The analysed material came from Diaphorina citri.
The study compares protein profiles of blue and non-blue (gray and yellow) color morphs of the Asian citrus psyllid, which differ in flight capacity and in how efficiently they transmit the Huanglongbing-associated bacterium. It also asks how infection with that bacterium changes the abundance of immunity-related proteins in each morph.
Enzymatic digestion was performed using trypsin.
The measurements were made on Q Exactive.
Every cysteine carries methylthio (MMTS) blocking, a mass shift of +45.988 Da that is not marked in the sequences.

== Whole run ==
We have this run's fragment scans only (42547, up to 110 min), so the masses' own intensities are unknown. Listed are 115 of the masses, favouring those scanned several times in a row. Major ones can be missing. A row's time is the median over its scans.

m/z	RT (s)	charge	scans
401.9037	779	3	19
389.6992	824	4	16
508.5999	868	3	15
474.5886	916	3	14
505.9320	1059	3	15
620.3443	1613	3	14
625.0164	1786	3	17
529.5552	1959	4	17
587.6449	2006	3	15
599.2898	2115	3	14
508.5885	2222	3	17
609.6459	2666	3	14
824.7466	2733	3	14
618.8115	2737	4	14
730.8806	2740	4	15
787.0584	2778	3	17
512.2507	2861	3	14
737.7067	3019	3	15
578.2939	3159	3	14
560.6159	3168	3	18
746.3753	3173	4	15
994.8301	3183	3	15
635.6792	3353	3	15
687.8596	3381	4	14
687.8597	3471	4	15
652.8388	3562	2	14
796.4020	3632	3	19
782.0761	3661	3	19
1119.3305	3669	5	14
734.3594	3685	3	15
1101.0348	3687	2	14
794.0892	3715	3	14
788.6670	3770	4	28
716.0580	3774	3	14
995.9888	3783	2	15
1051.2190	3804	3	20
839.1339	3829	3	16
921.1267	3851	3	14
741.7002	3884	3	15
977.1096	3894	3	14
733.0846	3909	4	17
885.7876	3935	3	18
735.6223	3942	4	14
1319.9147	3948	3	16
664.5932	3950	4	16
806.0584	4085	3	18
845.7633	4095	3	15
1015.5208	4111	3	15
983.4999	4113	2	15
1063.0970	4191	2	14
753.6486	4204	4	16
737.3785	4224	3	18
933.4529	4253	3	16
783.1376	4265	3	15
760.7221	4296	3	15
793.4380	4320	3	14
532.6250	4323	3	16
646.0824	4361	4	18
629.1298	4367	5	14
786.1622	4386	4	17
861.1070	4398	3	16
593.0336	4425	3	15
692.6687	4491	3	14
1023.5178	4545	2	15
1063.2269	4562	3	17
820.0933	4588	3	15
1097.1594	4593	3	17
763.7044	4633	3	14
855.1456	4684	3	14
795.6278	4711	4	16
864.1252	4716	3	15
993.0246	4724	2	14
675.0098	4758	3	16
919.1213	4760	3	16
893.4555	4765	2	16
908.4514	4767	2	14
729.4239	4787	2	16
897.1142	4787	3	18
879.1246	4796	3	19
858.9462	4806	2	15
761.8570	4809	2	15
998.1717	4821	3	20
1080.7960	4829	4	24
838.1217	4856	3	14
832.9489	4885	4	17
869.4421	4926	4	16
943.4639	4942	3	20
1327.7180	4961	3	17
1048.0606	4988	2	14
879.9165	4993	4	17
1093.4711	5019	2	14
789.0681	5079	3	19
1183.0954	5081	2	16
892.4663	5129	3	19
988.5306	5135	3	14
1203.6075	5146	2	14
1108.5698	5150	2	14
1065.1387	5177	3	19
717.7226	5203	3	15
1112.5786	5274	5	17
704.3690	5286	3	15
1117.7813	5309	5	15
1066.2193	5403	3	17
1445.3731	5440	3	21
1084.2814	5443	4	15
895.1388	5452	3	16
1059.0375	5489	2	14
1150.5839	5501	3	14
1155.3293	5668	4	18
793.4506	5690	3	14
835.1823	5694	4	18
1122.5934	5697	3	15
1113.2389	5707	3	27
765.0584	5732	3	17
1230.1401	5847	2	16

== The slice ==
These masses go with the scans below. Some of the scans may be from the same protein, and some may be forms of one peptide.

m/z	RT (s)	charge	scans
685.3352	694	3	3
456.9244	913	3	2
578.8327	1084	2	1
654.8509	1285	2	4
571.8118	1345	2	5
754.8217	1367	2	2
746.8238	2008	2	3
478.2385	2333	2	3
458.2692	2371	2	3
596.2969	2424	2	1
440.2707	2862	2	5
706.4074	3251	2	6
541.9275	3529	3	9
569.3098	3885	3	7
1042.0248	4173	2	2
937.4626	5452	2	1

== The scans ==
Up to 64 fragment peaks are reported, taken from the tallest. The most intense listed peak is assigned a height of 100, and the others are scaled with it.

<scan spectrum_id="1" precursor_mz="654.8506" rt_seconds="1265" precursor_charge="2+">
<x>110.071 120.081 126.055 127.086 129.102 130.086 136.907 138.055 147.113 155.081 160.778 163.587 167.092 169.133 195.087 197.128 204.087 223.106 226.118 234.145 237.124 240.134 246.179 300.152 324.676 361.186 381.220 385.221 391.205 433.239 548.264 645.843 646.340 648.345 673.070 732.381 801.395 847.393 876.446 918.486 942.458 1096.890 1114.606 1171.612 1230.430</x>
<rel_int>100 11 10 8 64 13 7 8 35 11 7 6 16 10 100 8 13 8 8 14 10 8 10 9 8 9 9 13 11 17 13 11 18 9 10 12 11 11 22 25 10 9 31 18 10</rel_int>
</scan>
Match: HGPVSVAIDASQK [99%]
Matched peaks:
immonium H 110.071
internal GP-CO 127.086
y1-H2O 129.102
y1-NH3 130.086
y1 147.113
internal GP 155.081
a2 167.092
internal PV-CO 169.133
b2 195.087
internal PV 197.128
internal AID 300.152
b7++ 324.676
b8++ 381.220
b4 391.205
y4 433.239
y5 548.264
prec-H2O++ 645.843
prec-NH3++ 646.340
b7 648.345
y7 732.381
b9 876.446
y9 918.486
y11 1114.606
y12 1171.612

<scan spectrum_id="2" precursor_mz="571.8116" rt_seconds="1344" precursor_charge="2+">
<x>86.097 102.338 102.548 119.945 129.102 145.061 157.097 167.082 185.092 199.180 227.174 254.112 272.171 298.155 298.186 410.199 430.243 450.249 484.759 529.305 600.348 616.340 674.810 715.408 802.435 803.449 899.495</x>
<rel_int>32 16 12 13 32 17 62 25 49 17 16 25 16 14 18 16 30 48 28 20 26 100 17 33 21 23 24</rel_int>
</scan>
Match: VGSPSVSVSAPR [99%]
Matched peaks:
a2 129.102
internal GS 145.061
b2 157.097
internal SP-H2O 167.082
internal SP 185.092
y2 272.171
b5-H2O 410.199
y4 430.243
y9++ 450.249
y10-H2O++ 484.759
y5 529.305
y6 616.340
y7 715.408
y8 802.435
y9 899.495

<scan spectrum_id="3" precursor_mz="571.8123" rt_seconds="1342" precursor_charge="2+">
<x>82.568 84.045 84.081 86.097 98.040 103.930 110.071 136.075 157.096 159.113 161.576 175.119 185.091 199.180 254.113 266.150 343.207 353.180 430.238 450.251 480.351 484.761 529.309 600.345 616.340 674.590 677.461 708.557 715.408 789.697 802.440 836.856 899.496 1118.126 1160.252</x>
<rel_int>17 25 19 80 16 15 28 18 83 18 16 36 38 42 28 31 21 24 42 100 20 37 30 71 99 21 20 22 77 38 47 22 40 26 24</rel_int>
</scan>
The same precursor as scan 2 and at about the same time. Recurring here: that scan's b2, y4, y5, y6, y7, y8, y9 and y9++.
Match: VGSPSVSVSAPR [99%]
Matched peaks:
b2 157.096
y1 175.119
internal SP 185.091
y3 343.207
y4 430.238
y9++ 450.251
y10-H2O++ 484.761
y5 529.309
y6 616.340
y7 715.408
y8 802.440
y9 899.496

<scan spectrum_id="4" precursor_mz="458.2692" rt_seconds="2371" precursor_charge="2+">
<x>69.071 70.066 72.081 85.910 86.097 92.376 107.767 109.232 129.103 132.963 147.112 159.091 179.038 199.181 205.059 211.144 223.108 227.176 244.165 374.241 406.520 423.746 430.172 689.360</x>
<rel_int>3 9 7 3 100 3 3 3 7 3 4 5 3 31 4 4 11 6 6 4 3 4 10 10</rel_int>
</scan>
Match: IIWENIK [60%]; or none of these [40%]
Matched peaks:
immonium L/I 86.097
y1-H2O 129.103
y1 147.112
immonium W 159.091
a2 199.181
b2 227.176
y3 374.241
internal WEN 430.172
y5 689.360

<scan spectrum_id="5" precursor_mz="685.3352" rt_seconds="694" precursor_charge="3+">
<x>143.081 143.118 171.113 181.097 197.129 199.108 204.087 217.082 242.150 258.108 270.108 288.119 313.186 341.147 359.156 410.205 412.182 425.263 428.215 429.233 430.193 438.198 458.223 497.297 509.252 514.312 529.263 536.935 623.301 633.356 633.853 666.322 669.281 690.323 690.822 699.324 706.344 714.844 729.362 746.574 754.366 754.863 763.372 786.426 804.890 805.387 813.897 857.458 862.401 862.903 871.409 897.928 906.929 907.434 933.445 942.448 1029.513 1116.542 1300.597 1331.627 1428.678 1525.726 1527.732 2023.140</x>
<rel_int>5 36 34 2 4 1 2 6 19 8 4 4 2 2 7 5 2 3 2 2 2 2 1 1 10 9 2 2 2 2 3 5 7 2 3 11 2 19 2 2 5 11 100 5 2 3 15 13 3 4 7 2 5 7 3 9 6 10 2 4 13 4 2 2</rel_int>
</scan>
Match: AVAADTPPSQSGDAGSQPNRK [99%]
Matched peaks:
internal AA 143.081
a2 143.118
b2 171.113
internal TP-H2O 181.097
internal TP 199.108
internal DT 217.082
b3 242.150
internal AAD 258.108
internal ADT-H2O 270.108
internal ADT 288.119
b4 313.186
internal AADT 359.156
b5-H2O 410.205
b5 428.215
y8++ 429.233
y4 514.312
b6 529.263
y13++ 666.322
y14++ 714.844
y15-H2O++ 754.366
y15-NH3++ 754.863
y15++ 763.372
y7 786.426
y16-H2O++ 804.890
y16-NH3++ 805.387
y16++ 813.897
y8 857.458
y17-H2O++ 862.401
y17-NH3++ 862.903
y17++ 871.409
y18-H2O++ 897.928
y18++ 906.929
y18++ iso1 907.434
y19-H2O++ 933.445
y19++ 942.448
y10 1029.513
y11 1116.542
y13 1331.627
y14 1428.678
y15 1525.726

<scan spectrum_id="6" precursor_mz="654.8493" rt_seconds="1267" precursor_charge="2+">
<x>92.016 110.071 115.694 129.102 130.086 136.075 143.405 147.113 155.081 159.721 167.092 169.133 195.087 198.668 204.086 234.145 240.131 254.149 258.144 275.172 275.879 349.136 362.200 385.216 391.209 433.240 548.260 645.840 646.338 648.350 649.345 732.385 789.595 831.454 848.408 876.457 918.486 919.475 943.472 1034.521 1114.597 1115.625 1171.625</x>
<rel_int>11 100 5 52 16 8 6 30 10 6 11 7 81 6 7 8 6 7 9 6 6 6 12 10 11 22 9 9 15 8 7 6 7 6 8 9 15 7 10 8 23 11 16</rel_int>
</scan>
Same precursor as scan 1 and at about the same time. Recurring here: that scan's b9, y1, y4, y5, y7, y9, y11 and y12.
Match: HGPVSVAIDASQK [99%]
Matched peaks:
immonium H 110.071
y1-H2O 129.102
y1-NH3 130.086
y1 147.113
internal GP 155.081
a2 167.092
b2 195.087
internal GPV 254.149
y2-NH3 258.144
y2 275.172
y3 362.200
b4 391.209
y4 433.240
y5 548.260
prec-H2O++ 645.840
prec-NH3++ 646.338
b7 648.350
y7 732.385
y8 831.454
b9 876.457
y9 918.486
b11 1034.521
y11 1114.597
y12 1171.625

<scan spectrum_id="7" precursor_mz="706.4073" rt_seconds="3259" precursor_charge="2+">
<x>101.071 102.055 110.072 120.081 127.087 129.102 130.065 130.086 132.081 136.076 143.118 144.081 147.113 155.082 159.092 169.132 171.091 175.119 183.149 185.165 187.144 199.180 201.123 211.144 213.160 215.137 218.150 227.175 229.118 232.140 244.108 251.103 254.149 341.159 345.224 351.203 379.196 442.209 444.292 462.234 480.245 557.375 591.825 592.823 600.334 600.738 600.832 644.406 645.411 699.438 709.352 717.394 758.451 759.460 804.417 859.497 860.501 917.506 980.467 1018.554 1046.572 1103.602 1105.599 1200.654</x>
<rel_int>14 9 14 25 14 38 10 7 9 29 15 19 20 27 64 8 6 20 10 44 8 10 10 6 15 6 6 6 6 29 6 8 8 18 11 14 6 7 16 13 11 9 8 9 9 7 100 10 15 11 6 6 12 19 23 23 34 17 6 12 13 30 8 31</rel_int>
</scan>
Match: IVPGWTNSIVIGR [99%]
Matched peaks:
immonium W 159.092
y1 175.119
a2 185.165
b2 213.160
y2 232.140
internal VPG 254.149
internal PGW 341.159
y3 345.224
internal PGWT 442.209
y4 444.292
y5 557.375
y11++ 600.334
y6 644.406
y7 758.451
y8 859.497

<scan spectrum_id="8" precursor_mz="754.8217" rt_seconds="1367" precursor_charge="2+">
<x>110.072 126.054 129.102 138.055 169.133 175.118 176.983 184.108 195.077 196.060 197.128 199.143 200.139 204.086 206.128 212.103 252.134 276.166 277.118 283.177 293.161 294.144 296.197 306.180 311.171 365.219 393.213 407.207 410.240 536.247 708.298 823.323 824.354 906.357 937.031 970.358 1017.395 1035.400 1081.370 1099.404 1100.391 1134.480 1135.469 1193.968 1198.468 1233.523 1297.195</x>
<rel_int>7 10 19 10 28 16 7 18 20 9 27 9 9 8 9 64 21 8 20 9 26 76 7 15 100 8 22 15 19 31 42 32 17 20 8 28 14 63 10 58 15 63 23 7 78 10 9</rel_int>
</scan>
Match: NPVVEM[+15.9949]DGDEMTR [99%]
Matched peaks:
internal PV-CO 169.133
y1 175.118
a2 184.108
b2-NH3 195.077
internal PV 197.128
internal VV 199.143
b2 212.103
y2 276.166
a3 283.177
b3-H2O 293.161
b3-NH3 294.144
internal PVV 296.197
b3 311.171
b4-NH3 393.213
y3 407.207
b4 410.240
y4 536.247
y6 708.298
y7 823.323
y8-CH4SO 906.357
y8 970.358
y9-CH4SO 1035.400
y9 1099.404
y10 1198.468

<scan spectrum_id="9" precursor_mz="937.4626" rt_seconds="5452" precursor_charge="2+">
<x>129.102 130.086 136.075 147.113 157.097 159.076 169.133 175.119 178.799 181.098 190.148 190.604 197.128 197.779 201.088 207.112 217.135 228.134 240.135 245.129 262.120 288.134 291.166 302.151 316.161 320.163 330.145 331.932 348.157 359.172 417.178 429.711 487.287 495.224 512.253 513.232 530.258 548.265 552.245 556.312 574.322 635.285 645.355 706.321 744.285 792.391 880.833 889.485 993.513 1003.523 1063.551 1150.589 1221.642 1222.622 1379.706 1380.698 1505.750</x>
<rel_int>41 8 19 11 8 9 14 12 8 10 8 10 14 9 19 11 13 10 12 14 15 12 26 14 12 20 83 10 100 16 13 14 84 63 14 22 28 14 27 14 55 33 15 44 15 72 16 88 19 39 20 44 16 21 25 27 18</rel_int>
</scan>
Match: [+42.0106]-ASFFGTAFNPFASPVGSK [99%]
Matched peaks:
y1-H2O 129.102
y1-NH3 130.086
y1 147.113
internal VG 157.097
internal GT 159.076
internal PV-CO 169.133
internal PV 197.128
b2 201.088
internal PF-CO 217.135
internal PF 245.129
internal FN 262.120
y3 291.166
a3 320.163
b3-H2O 330.145
b3 348.157
internal FNP 359.172
y5 487.287
b4 495.224
b5 552.245
y6-H2O 556.312
y6 574.322
b6-H2O 635.285
y7 645.355
b7-H2O 706.321
y9 889.485
y10 1003.523
y11 1150.589
y12 1221.642
y14 1379.706
y14 iso1 1380.698

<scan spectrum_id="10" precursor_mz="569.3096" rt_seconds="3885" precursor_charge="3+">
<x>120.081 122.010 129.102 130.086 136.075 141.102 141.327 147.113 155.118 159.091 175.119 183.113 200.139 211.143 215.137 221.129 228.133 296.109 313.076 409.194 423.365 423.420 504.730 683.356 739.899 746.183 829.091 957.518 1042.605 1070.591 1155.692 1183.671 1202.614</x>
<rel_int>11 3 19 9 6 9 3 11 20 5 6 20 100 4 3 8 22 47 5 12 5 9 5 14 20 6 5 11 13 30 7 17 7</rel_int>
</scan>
Match: NILGGTVFREPIICK [90%]
Matched peaks:
immonium F 120.081
y1-H2O 129.102
y1-NH3 130.086
y1 147.113
a2 200.139
internal PI 211.143
b2 228.133
y2 296.109
y3 409.194
y12++ 683.356
y13++ 739.899

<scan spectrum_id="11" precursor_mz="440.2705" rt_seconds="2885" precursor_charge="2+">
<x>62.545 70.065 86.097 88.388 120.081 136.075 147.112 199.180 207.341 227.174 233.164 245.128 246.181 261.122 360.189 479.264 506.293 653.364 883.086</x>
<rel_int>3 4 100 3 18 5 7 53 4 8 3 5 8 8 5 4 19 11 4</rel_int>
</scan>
Match: LIFPYVK [65%]; or none of these [35%]
Matched peaks:
immonium P 70.065
immonium L/I 86.097
immonium F 120.081
immonium Y 136.075
y1 147.112
a2 199.180
b2 227.174
internal FP 245.128
y2 246.181
internal PY 261.122
internal PYV 360.189
y4 506.293
y5 653.364

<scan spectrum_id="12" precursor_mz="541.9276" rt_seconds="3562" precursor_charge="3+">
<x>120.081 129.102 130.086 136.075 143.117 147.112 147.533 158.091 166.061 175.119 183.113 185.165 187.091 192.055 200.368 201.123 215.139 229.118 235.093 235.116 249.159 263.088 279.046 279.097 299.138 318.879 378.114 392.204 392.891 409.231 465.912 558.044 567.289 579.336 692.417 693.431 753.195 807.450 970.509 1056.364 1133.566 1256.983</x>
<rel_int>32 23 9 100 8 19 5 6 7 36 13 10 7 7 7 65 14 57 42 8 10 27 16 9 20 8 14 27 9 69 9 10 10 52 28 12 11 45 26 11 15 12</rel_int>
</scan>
Match: VECLYYDLGLPHR [99%]
Matched peaks:
immonium Y 136.075
y1-NH3 158.091
y1 175.119
a2 201.123
b2 229.118
internal CL-CO 235.093
internal CL 263.088
internal EC 279.046
internal YD 279.097
b3 378.114
y3-NH3 392.204
y3 409.231
y9++ 567.289
y5 579.336
y6 692.417
y7 807.450
y8 970.509
y9 1133.566

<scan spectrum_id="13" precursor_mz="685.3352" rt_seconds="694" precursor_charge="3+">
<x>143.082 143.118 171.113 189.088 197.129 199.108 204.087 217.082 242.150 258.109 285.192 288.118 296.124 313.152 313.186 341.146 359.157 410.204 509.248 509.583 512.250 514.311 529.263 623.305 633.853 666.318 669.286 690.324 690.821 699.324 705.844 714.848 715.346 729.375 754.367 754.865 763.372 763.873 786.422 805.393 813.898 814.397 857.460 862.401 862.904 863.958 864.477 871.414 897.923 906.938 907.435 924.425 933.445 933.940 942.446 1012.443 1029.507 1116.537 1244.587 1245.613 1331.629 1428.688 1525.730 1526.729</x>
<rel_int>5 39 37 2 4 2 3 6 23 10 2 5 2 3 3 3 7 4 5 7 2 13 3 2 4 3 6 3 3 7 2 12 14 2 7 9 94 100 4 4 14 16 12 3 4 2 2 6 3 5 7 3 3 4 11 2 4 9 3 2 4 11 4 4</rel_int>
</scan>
Same precursor as scan 5 and at about the same time. The peaks in common include scan 5's y14, y14++, y15, y15++, y16++, y17++, y18++ and y19++.
Match: AVAADTPPSQSGDAGSQPNRK [99%]
Matched peaks:
internal AA 143.082
a2 143.118
b2 171.113
internal DT-CO 189.088
internal TP 199.108
internal DT 217.082
b3 242.150
internal AAD 258.109
a4 285.192
internal ADT 288.118
internal PSQ 313.152
b4 313.186
internal AADT 359.157
b5-H2O 410.204
y4 514.311
b6 529.263
y13++ 666.318
y14-H2O++ 705.844
y14++ 714.848
y14++ iso1 715.346
y15-H2O++ 754.367
y15-NH3++ 754.865
y15++ 763.372
y15++ iso1 763.873
y7 786.422
y16-NH3++ 805.393
y16++ 813.898
y16++ iso1 814.397
y8 857.460
y17-H2O++ 862.401
y17-NH3++ 862.904
y17++ 871.414
y18-H2O++ 897.923
y18++ 906.938
y18++ iso1 907.435
y19-H2O++ 933.445
y19-NH3++ 933.940
y19++ 942.446
y10 1029.507
y11 1116.537
y12 1244.587
y13 1331.629
y14 1428.688
y15 1525.730
y15 iso1 1526.729

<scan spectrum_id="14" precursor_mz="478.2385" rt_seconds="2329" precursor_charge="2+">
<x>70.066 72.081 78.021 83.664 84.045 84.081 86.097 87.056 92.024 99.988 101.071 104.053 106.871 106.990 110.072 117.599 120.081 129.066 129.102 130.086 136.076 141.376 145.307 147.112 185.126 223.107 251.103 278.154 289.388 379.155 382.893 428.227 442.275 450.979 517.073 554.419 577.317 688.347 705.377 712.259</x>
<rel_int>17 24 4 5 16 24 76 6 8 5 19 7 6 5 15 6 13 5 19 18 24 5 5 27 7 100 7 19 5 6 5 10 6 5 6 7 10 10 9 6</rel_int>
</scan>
Match: SYQWIMK [98%]
Matched peaks:
immonium Q-NH3 84.045
immonium K-NH3 84.081
immonium L/I 86.097
immonium Q 101.071
immonium M 104.053
y1-H2O 129.102
y1-NH3 130.086
immonium Y 136.076
y1 147.112
a2 223.107
b2 251.103
y2 278.154
internal QWI 428.227
y4 577.317
y5-NH3 688.347
y5 705.377

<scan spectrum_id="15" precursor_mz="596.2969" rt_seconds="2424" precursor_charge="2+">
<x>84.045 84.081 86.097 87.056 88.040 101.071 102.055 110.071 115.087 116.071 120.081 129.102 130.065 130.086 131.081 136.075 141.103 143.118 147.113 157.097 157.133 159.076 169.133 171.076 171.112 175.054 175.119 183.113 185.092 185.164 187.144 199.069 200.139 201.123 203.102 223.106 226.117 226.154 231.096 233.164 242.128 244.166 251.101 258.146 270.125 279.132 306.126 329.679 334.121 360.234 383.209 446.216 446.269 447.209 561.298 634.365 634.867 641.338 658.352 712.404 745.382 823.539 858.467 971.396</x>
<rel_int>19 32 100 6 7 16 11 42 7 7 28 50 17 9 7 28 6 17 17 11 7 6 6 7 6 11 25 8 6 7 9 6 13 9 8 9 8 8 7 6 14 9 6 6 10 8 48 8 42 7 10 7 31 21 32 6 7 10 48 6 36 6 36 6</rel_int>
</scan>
Match: M[+15.9949]WLSPN[+0.9840]GTIR [95%]; or MW[+15.9949]LSPN[+0.9840]GTIR [5%]
Positional isomers that this scan does not fully resolve.
Matched peaks (top candidate):
immonium L/I 86.097
internal GT-CO 131.081
internal SP-CO 157.097
internal GT 159.076
y1 175.119
internal LS-H2O 183.113
internal SP 185.092
internal LS 201.123
b2-CH4SO 270.125
a2 306.126
y6++ 329.679
b2 334.121
b3-CH4SO 383.209
y4 446.269
b3 447.209
y5 561.298
y6 658.352
y7 745.382
y8 858.467

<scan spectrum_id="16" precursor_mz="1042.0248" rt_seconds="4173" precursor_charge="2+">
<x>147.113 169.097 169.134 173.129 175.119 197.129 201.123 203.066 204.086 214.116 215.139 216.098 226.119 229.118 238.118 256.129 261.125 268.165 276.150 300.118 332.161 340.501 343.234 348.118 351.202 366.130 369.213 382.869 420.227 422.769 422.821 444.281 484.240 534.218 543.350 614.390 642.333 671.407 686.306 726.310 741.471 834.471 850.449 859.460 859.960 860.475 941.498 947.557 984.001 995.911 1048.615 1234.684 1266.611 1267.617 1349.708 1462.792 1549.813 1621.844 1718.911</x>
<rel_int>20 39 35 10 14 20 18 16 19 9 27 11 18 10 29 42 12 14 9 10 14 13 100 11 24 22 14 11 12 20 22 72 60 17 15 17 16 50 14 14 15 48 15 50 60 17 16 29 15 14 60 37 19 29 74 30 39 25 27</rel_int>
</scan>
Match: SDYPASLDWTLYGAVTPVK [99%]
Matched peaks:
y1 147.113
internal PA 169.097
internal PV-CO 169.134
internal SL-CO 173.129
internal PV 197.129
internal SL 201.123
b2 203.066
internal TL 215.139
internal LD 229.118
internal PAS-H2O 238.118
internal PAS 256.129
internal YP 261.125
internal YPA 332.161
y3 343.234
b3-H2O 348.118
b3 366.130
internal PASL 369.213
y4 444.281
internal PASLD 484.240
b5 534.218
y5 543.350
y6 614.390
y7 671.407
y8 834.471
y16-H2O++ 850.449
y16++ 859.460
y16++ iso1 859.960
y9 947.557
y11 1234.684
y12 1349.708
y13 1462.792
y14 1549.813

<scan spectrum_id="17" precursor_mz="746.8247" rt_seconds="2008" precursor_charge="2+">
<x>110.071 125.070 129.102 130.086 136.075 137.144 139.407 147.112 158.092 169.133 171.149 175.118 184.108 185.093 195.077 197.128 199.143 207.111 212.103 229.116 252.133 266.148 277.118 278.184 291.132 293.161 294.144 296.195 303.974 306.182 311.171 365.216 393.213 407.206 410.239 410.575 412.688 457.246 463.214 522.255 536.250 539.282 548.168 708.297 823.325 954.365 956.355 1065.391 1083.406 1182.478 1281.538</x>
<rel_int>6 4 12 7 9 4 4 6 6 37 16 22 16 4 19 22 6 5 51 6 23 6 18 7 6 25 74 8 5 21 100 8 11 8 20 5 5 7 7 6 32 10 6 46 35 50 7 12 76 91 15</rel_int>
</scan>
Against scan 8, the neutral mass is about 15.99 Da lighter. The peaks in common include that scan's b2, b3, b4, y1, y3, y4, y6 and y7. Shifted by that mass: that scan's y8 to 954.365, y9 to 1083.406, y10 to 1182.478.
Match: NPVVEMDGDEMTR [99%]
Matched peaks:
y1-NH3 158.092
internal PV-CO 169.133
internal VV-CO 171.149
y1 175.118
a2 184.108
b2-NH3 195.077
internal PV 197.128
internal VV 199.143
b2 212.103
internal VE 229.116
b3-H2O 293.161
b3-NH3 294.144
internal PVV 296.195
b3 311.171
b4-NH3 393.213
y3 407.206
b4 410.239
b5-NH3 522.255
y4 536.250
b5 539.282
y6 708.297
y7 823.325
y8 954.365
y9-H2O 1065.391
y9 1083.406
y10 1182.478
y11 1281.538

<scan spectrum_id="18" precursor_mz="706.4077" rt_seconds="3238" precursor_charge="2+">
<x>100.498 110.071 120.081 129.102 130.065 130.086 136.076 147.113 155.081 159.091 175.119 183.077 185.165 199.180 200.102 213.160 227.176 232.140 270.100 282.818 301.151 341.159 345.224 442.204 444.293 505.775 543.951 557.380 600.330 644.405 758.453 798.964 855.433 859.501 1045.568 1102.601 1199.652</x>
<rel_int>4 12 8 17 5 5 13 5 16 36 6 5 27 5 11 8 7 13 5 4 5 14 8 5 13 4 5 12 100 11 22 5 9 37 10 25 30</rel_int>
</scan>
The same precursor as scan 7 and at about the same time. Recurring here: scan 7's y2, y3, y4, y5, y6, y7, y8 and y11++.
Match: IVPGWTNSIVIGR [99%]
Matched peaks:
internal PG 155.081
immonium W 159.091
y1 175.119
a2 185.165
b2 213.160
y2 232.140
internal PGW 341.159
y3 345.224
y4 444.293
y5 557.380
y11++ 600.330
y6 644.405
y7 758.453
b8 855.433
y8 859.501
y10 1102.601
y11 1199.652

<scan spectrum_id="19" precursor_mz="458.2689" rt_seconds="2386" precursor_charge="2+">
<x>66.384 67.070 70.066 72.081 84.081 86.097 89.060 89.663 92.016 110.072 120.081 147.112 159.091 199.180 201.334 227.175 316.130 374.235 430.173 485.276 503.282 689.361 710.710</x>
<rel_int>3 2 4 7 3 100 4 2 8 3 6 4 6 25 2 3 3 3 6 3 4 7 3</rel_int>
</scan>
Match: IIWENIK [98%]
Matched peaks:
immonium K-NH3 84.081
immonium L/I 86.097
y1 147.112
immonium W 159.091
a2 199.180
b2 227.175
internal WE 316.130
y3 374.235
internal WEN 430.173
y4-H2O 485.276
y4 503.282
y5 689.361

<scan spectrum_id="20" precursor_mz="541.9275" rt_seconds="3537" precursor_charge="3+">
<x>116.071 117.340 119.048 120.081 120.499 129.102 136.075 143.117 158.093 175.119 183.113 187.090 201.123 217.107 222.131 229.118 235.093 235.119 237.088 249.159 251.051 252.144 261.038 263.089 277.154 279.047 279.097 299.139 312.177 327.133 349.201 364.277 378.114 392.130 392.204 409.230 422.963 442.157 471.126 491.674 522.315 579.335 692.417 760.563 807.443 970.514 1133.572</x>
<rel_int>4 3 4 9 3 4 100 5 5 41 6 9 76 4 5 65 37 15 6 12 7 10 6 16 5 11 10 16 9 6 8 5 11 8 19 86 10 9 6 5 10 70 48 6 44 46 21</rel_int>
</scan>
The same precursor as scan 12 and at about the same time. Recurring here: that scan's b3, y1, y3, y5, y6, y7, y8 and y9.
Match: VECLYYDLGLPHR [99%]
Matched peaks:
immonium Y 136.075
y1-NH3 158.093
y1 175.119
a2 201.123
b2 229.118
internal CL-CO 235.093
internal PH 235.119
internal LY-CO 249.159
internal EC-CO 251.051
internal EC-H2O 261.038
internal CL 263.089
internal LY 277.154
internal EC 279.047
internal YD 279.097
internal YY-CO 299.139
y2 312.177
internal YY 327.133
b3 378.114
internal ECL 392.130
y3-NH3 392.204
y3 409.230
internal YYD 442.157
y4 522.315
y5 579.335
y6 692.417
y7 807.443
y8 970.514
y9 1133.572

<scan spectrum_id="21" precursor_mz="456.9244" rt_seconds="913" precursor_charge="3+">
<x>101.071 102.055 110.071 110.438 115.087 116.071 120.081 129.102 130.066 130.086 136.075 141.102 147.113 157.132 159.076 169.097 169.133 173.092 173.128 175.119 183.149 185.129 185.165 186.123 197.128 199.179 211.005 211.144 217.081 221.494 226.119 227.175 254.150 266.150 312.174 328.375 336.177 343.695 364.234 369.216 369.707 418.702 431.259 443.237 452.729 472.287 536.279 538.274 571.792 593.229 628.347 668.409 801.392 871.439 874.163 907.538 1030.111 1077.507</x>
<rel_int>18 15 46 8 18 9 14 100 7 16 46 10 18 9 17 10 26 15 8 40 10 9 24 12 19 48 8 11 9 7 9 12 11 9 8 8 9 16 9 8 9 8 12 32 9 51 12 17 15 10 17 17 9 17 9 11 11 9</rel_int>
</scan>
Match: ILATVDQGKPGNR [99%]
Matched peaks:
immonium Q 101.071
y1 175.119
a2 199.179
b2 227.175
y4 443.237
y10++ 536.279
y11++ 571.792
y6 628.347
y8 871.439

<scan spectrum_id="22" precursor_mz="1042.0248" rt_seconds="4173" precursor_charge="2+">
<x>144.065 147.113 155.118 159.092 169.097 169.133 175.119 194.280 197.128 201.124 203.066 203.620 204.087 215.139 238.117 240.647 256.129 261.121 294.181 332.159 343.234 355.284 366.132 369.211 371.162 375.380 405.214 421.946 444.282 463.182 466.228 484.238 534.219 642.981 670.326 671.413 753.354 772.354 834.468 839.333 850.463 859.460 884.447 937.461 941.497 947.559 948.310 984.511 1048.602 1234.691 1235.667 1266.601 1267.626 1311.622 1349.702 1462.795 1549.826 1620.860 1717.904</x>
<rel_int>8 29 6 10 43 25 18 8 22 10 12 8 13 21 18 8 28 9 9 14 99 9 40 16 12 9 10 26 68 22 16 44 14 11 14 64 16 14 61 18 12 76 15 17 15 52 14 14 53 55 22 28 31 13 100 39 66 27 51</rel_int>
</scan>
Same precursor as scan 16 and at about the same time. The peaks in common include that scan's y7, y8, y9, y11, y12, y13, y14 and y16++.
Match: SDYPASLDWTLYGAVTPVK [99%]
Matched peaks:
y1 147.113
immonium W 159.092
internal PA 169.097
internal PV-CO 169.133
internal PV 197.128
internal SL 201.124
b2 203.066
internal TL 215.139
internal PAS-H2O 238.117
internal PAS 256.129
internal YP 261.121
internal YPA 332.159
y3 343.234
b3 366.132
internal PASL 369.211
internal LYGA 405.214
y4 444.282
b4 463.182
internal PASLD 484.238
b5 534.219
y7 671.413
y8 834.468
y16-H2O++ 850.463
y16++ 859.460
y9 947.559
y10 1048.602
y11 1234.691
y12 1349.702
y13 1462.795
y14 1549.826
y15 1620.860
y16 1717.904

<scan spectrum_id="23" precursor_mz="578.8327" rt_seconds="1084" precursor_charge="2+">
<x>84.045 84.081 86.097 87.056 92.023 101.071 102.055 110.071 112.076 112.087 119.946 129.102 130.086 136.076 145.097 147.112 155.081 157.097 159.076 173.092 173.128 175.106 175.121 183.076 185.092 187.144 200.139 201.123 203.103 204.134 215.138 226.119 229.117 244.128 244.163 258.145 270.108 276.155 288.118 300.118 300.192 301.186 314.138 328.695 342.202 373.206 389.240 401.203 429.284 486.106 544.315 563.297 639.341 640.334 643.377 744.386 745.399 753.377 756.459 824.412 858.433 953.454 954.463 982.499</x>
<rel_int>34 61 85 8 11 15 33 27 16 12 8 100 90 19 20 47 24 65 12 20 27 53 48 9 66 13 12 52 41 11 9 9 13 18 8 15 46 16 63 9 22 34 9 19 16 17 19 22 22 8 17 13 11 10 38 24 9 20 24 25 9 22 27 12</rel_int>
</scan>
Match: ATDLIVDKPGK [99%]
Matched peaks:
immonium K-NH3 84.081
immonium L/I 86.097
y1-H2O 129.102
y1-NH3 130.086
a2 145.097
y1 147.112
b2-H2O 155.081
b2 173.092
y2 204.134
b3-H2O 270.108
b3 288.118
y3 301.186
internal DLI 342.202
a4 373.206
b4 401.203
y4 429.284
y6 643.377
y7 756.459
Likely interfering peptide: TTEANSYLEK [z=2] - b2 203.103, y2 276.155, y3 389.240, y6 753.377, y7 824.412, y8 953.454

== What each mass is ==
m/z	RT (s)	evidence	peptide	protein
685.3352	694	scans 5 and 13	AVAADTPPSQSGDAGSQPNRK	TOM1-like protein 2 isoform X1 (A0A3Q0J5R5)
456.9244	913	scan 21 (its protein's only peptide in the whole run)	ILATVDQGKPGNR	Regucalcin-like (A0A3Q0J3G6) (rests on one peptide)
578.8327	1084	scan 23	ATDLIVDKPGK	isocitrate dehydrogenase (NADP(+)) (A0A3Q0JEQ3)
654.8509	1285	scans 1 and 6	HGPVSVAIDASQK	Cysteine protease XCP1 (A0A3Q0IMI5)
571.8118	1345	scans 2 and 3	VGSPSVSVSAPR	Transmembrane protein 214-B (A0A3Q0ITZ6)
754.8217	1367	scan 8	NPVVEM[+15.9949]DGDEMTR	isocitrate dehydrogenase (NADP(+)) (A0A3Q0JEQ3)
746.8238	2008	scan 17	NPVVEMDGDEMTR	isocitrate dehydrogenase (NADP(+)) (A0A3Q0JEQ3)
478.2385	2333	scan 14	SYQWIMK	Cysteine protease XCP1 (A0A3Q0IMI5)
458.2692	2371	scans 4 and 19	IIWENIK	isocitrate dehydrogenase (NADP(+)) (A0A3Q0JEQ3)
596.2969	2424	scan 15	M[+15.9949]WLSPN[+0.9840]GTIR (site uncertain)	isocitrate dehydrogenase (NADP(+)) (A0A3Q0JEQ3)
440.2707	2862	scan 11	LIFPYVK (uncertain)	isocitrate dehydrogenase (NADP(+)) (A0A3Q0JEQ3), if the peptide is right
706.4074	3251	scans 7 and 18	IVPGWTNSIVIGR	isocitrate dehydrogenase (NADP(+)) (A0A3Q0JEQ3)
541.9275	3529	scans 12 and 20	VECLYYDLGLPHR	isocitrate dehydrogenase (NADP(+)) (A0A3Q0JEQ3)
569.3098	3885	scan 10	NILGGTVFREPIICK	isocitrate dehydrogenase (NADP(+)) (A0A3Q0JEQ3)
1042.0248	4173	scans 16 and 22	SDYPASLDWTLYGAVTPVK	Cysteine protease XCP1 (A0A3Q0IMI5)
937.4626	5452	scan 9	[+42.0106]-ASFFGTAFNPFASPVGSK	TOM1-like protein 2 isoform X1 (A0A3Q0J5R5)

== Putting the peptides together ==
- Scans 1, 6, 14, 16 and 22: 3 peptides of Cysteine protease XCP1 (LOC103506722, A0A3Q0IMI5). These scans cover residues 394-412, 468-474 and 525-537 of its 613 residues.
- Scans 5, 9 and 13: 2 peptides of TOM1-like protein 2 isoform X1 (LOC103512928, A0A3Q0J5R5). These scans cover residues 2-19 and 461-481 of its 496 residues.
- Scans 7, 8, 10, 12, 15, 17, 18, 19, 20 and 23: 7 peptides of isocitrate dehydrogenase (NADP(+)) (LOC103517970, A0A3Q0JEQ3). These scans cover residues 33-52, 62-74, 116-140, 145-157 and 166-176 of its 340 residues. Scans 4 and 11 may belong here too.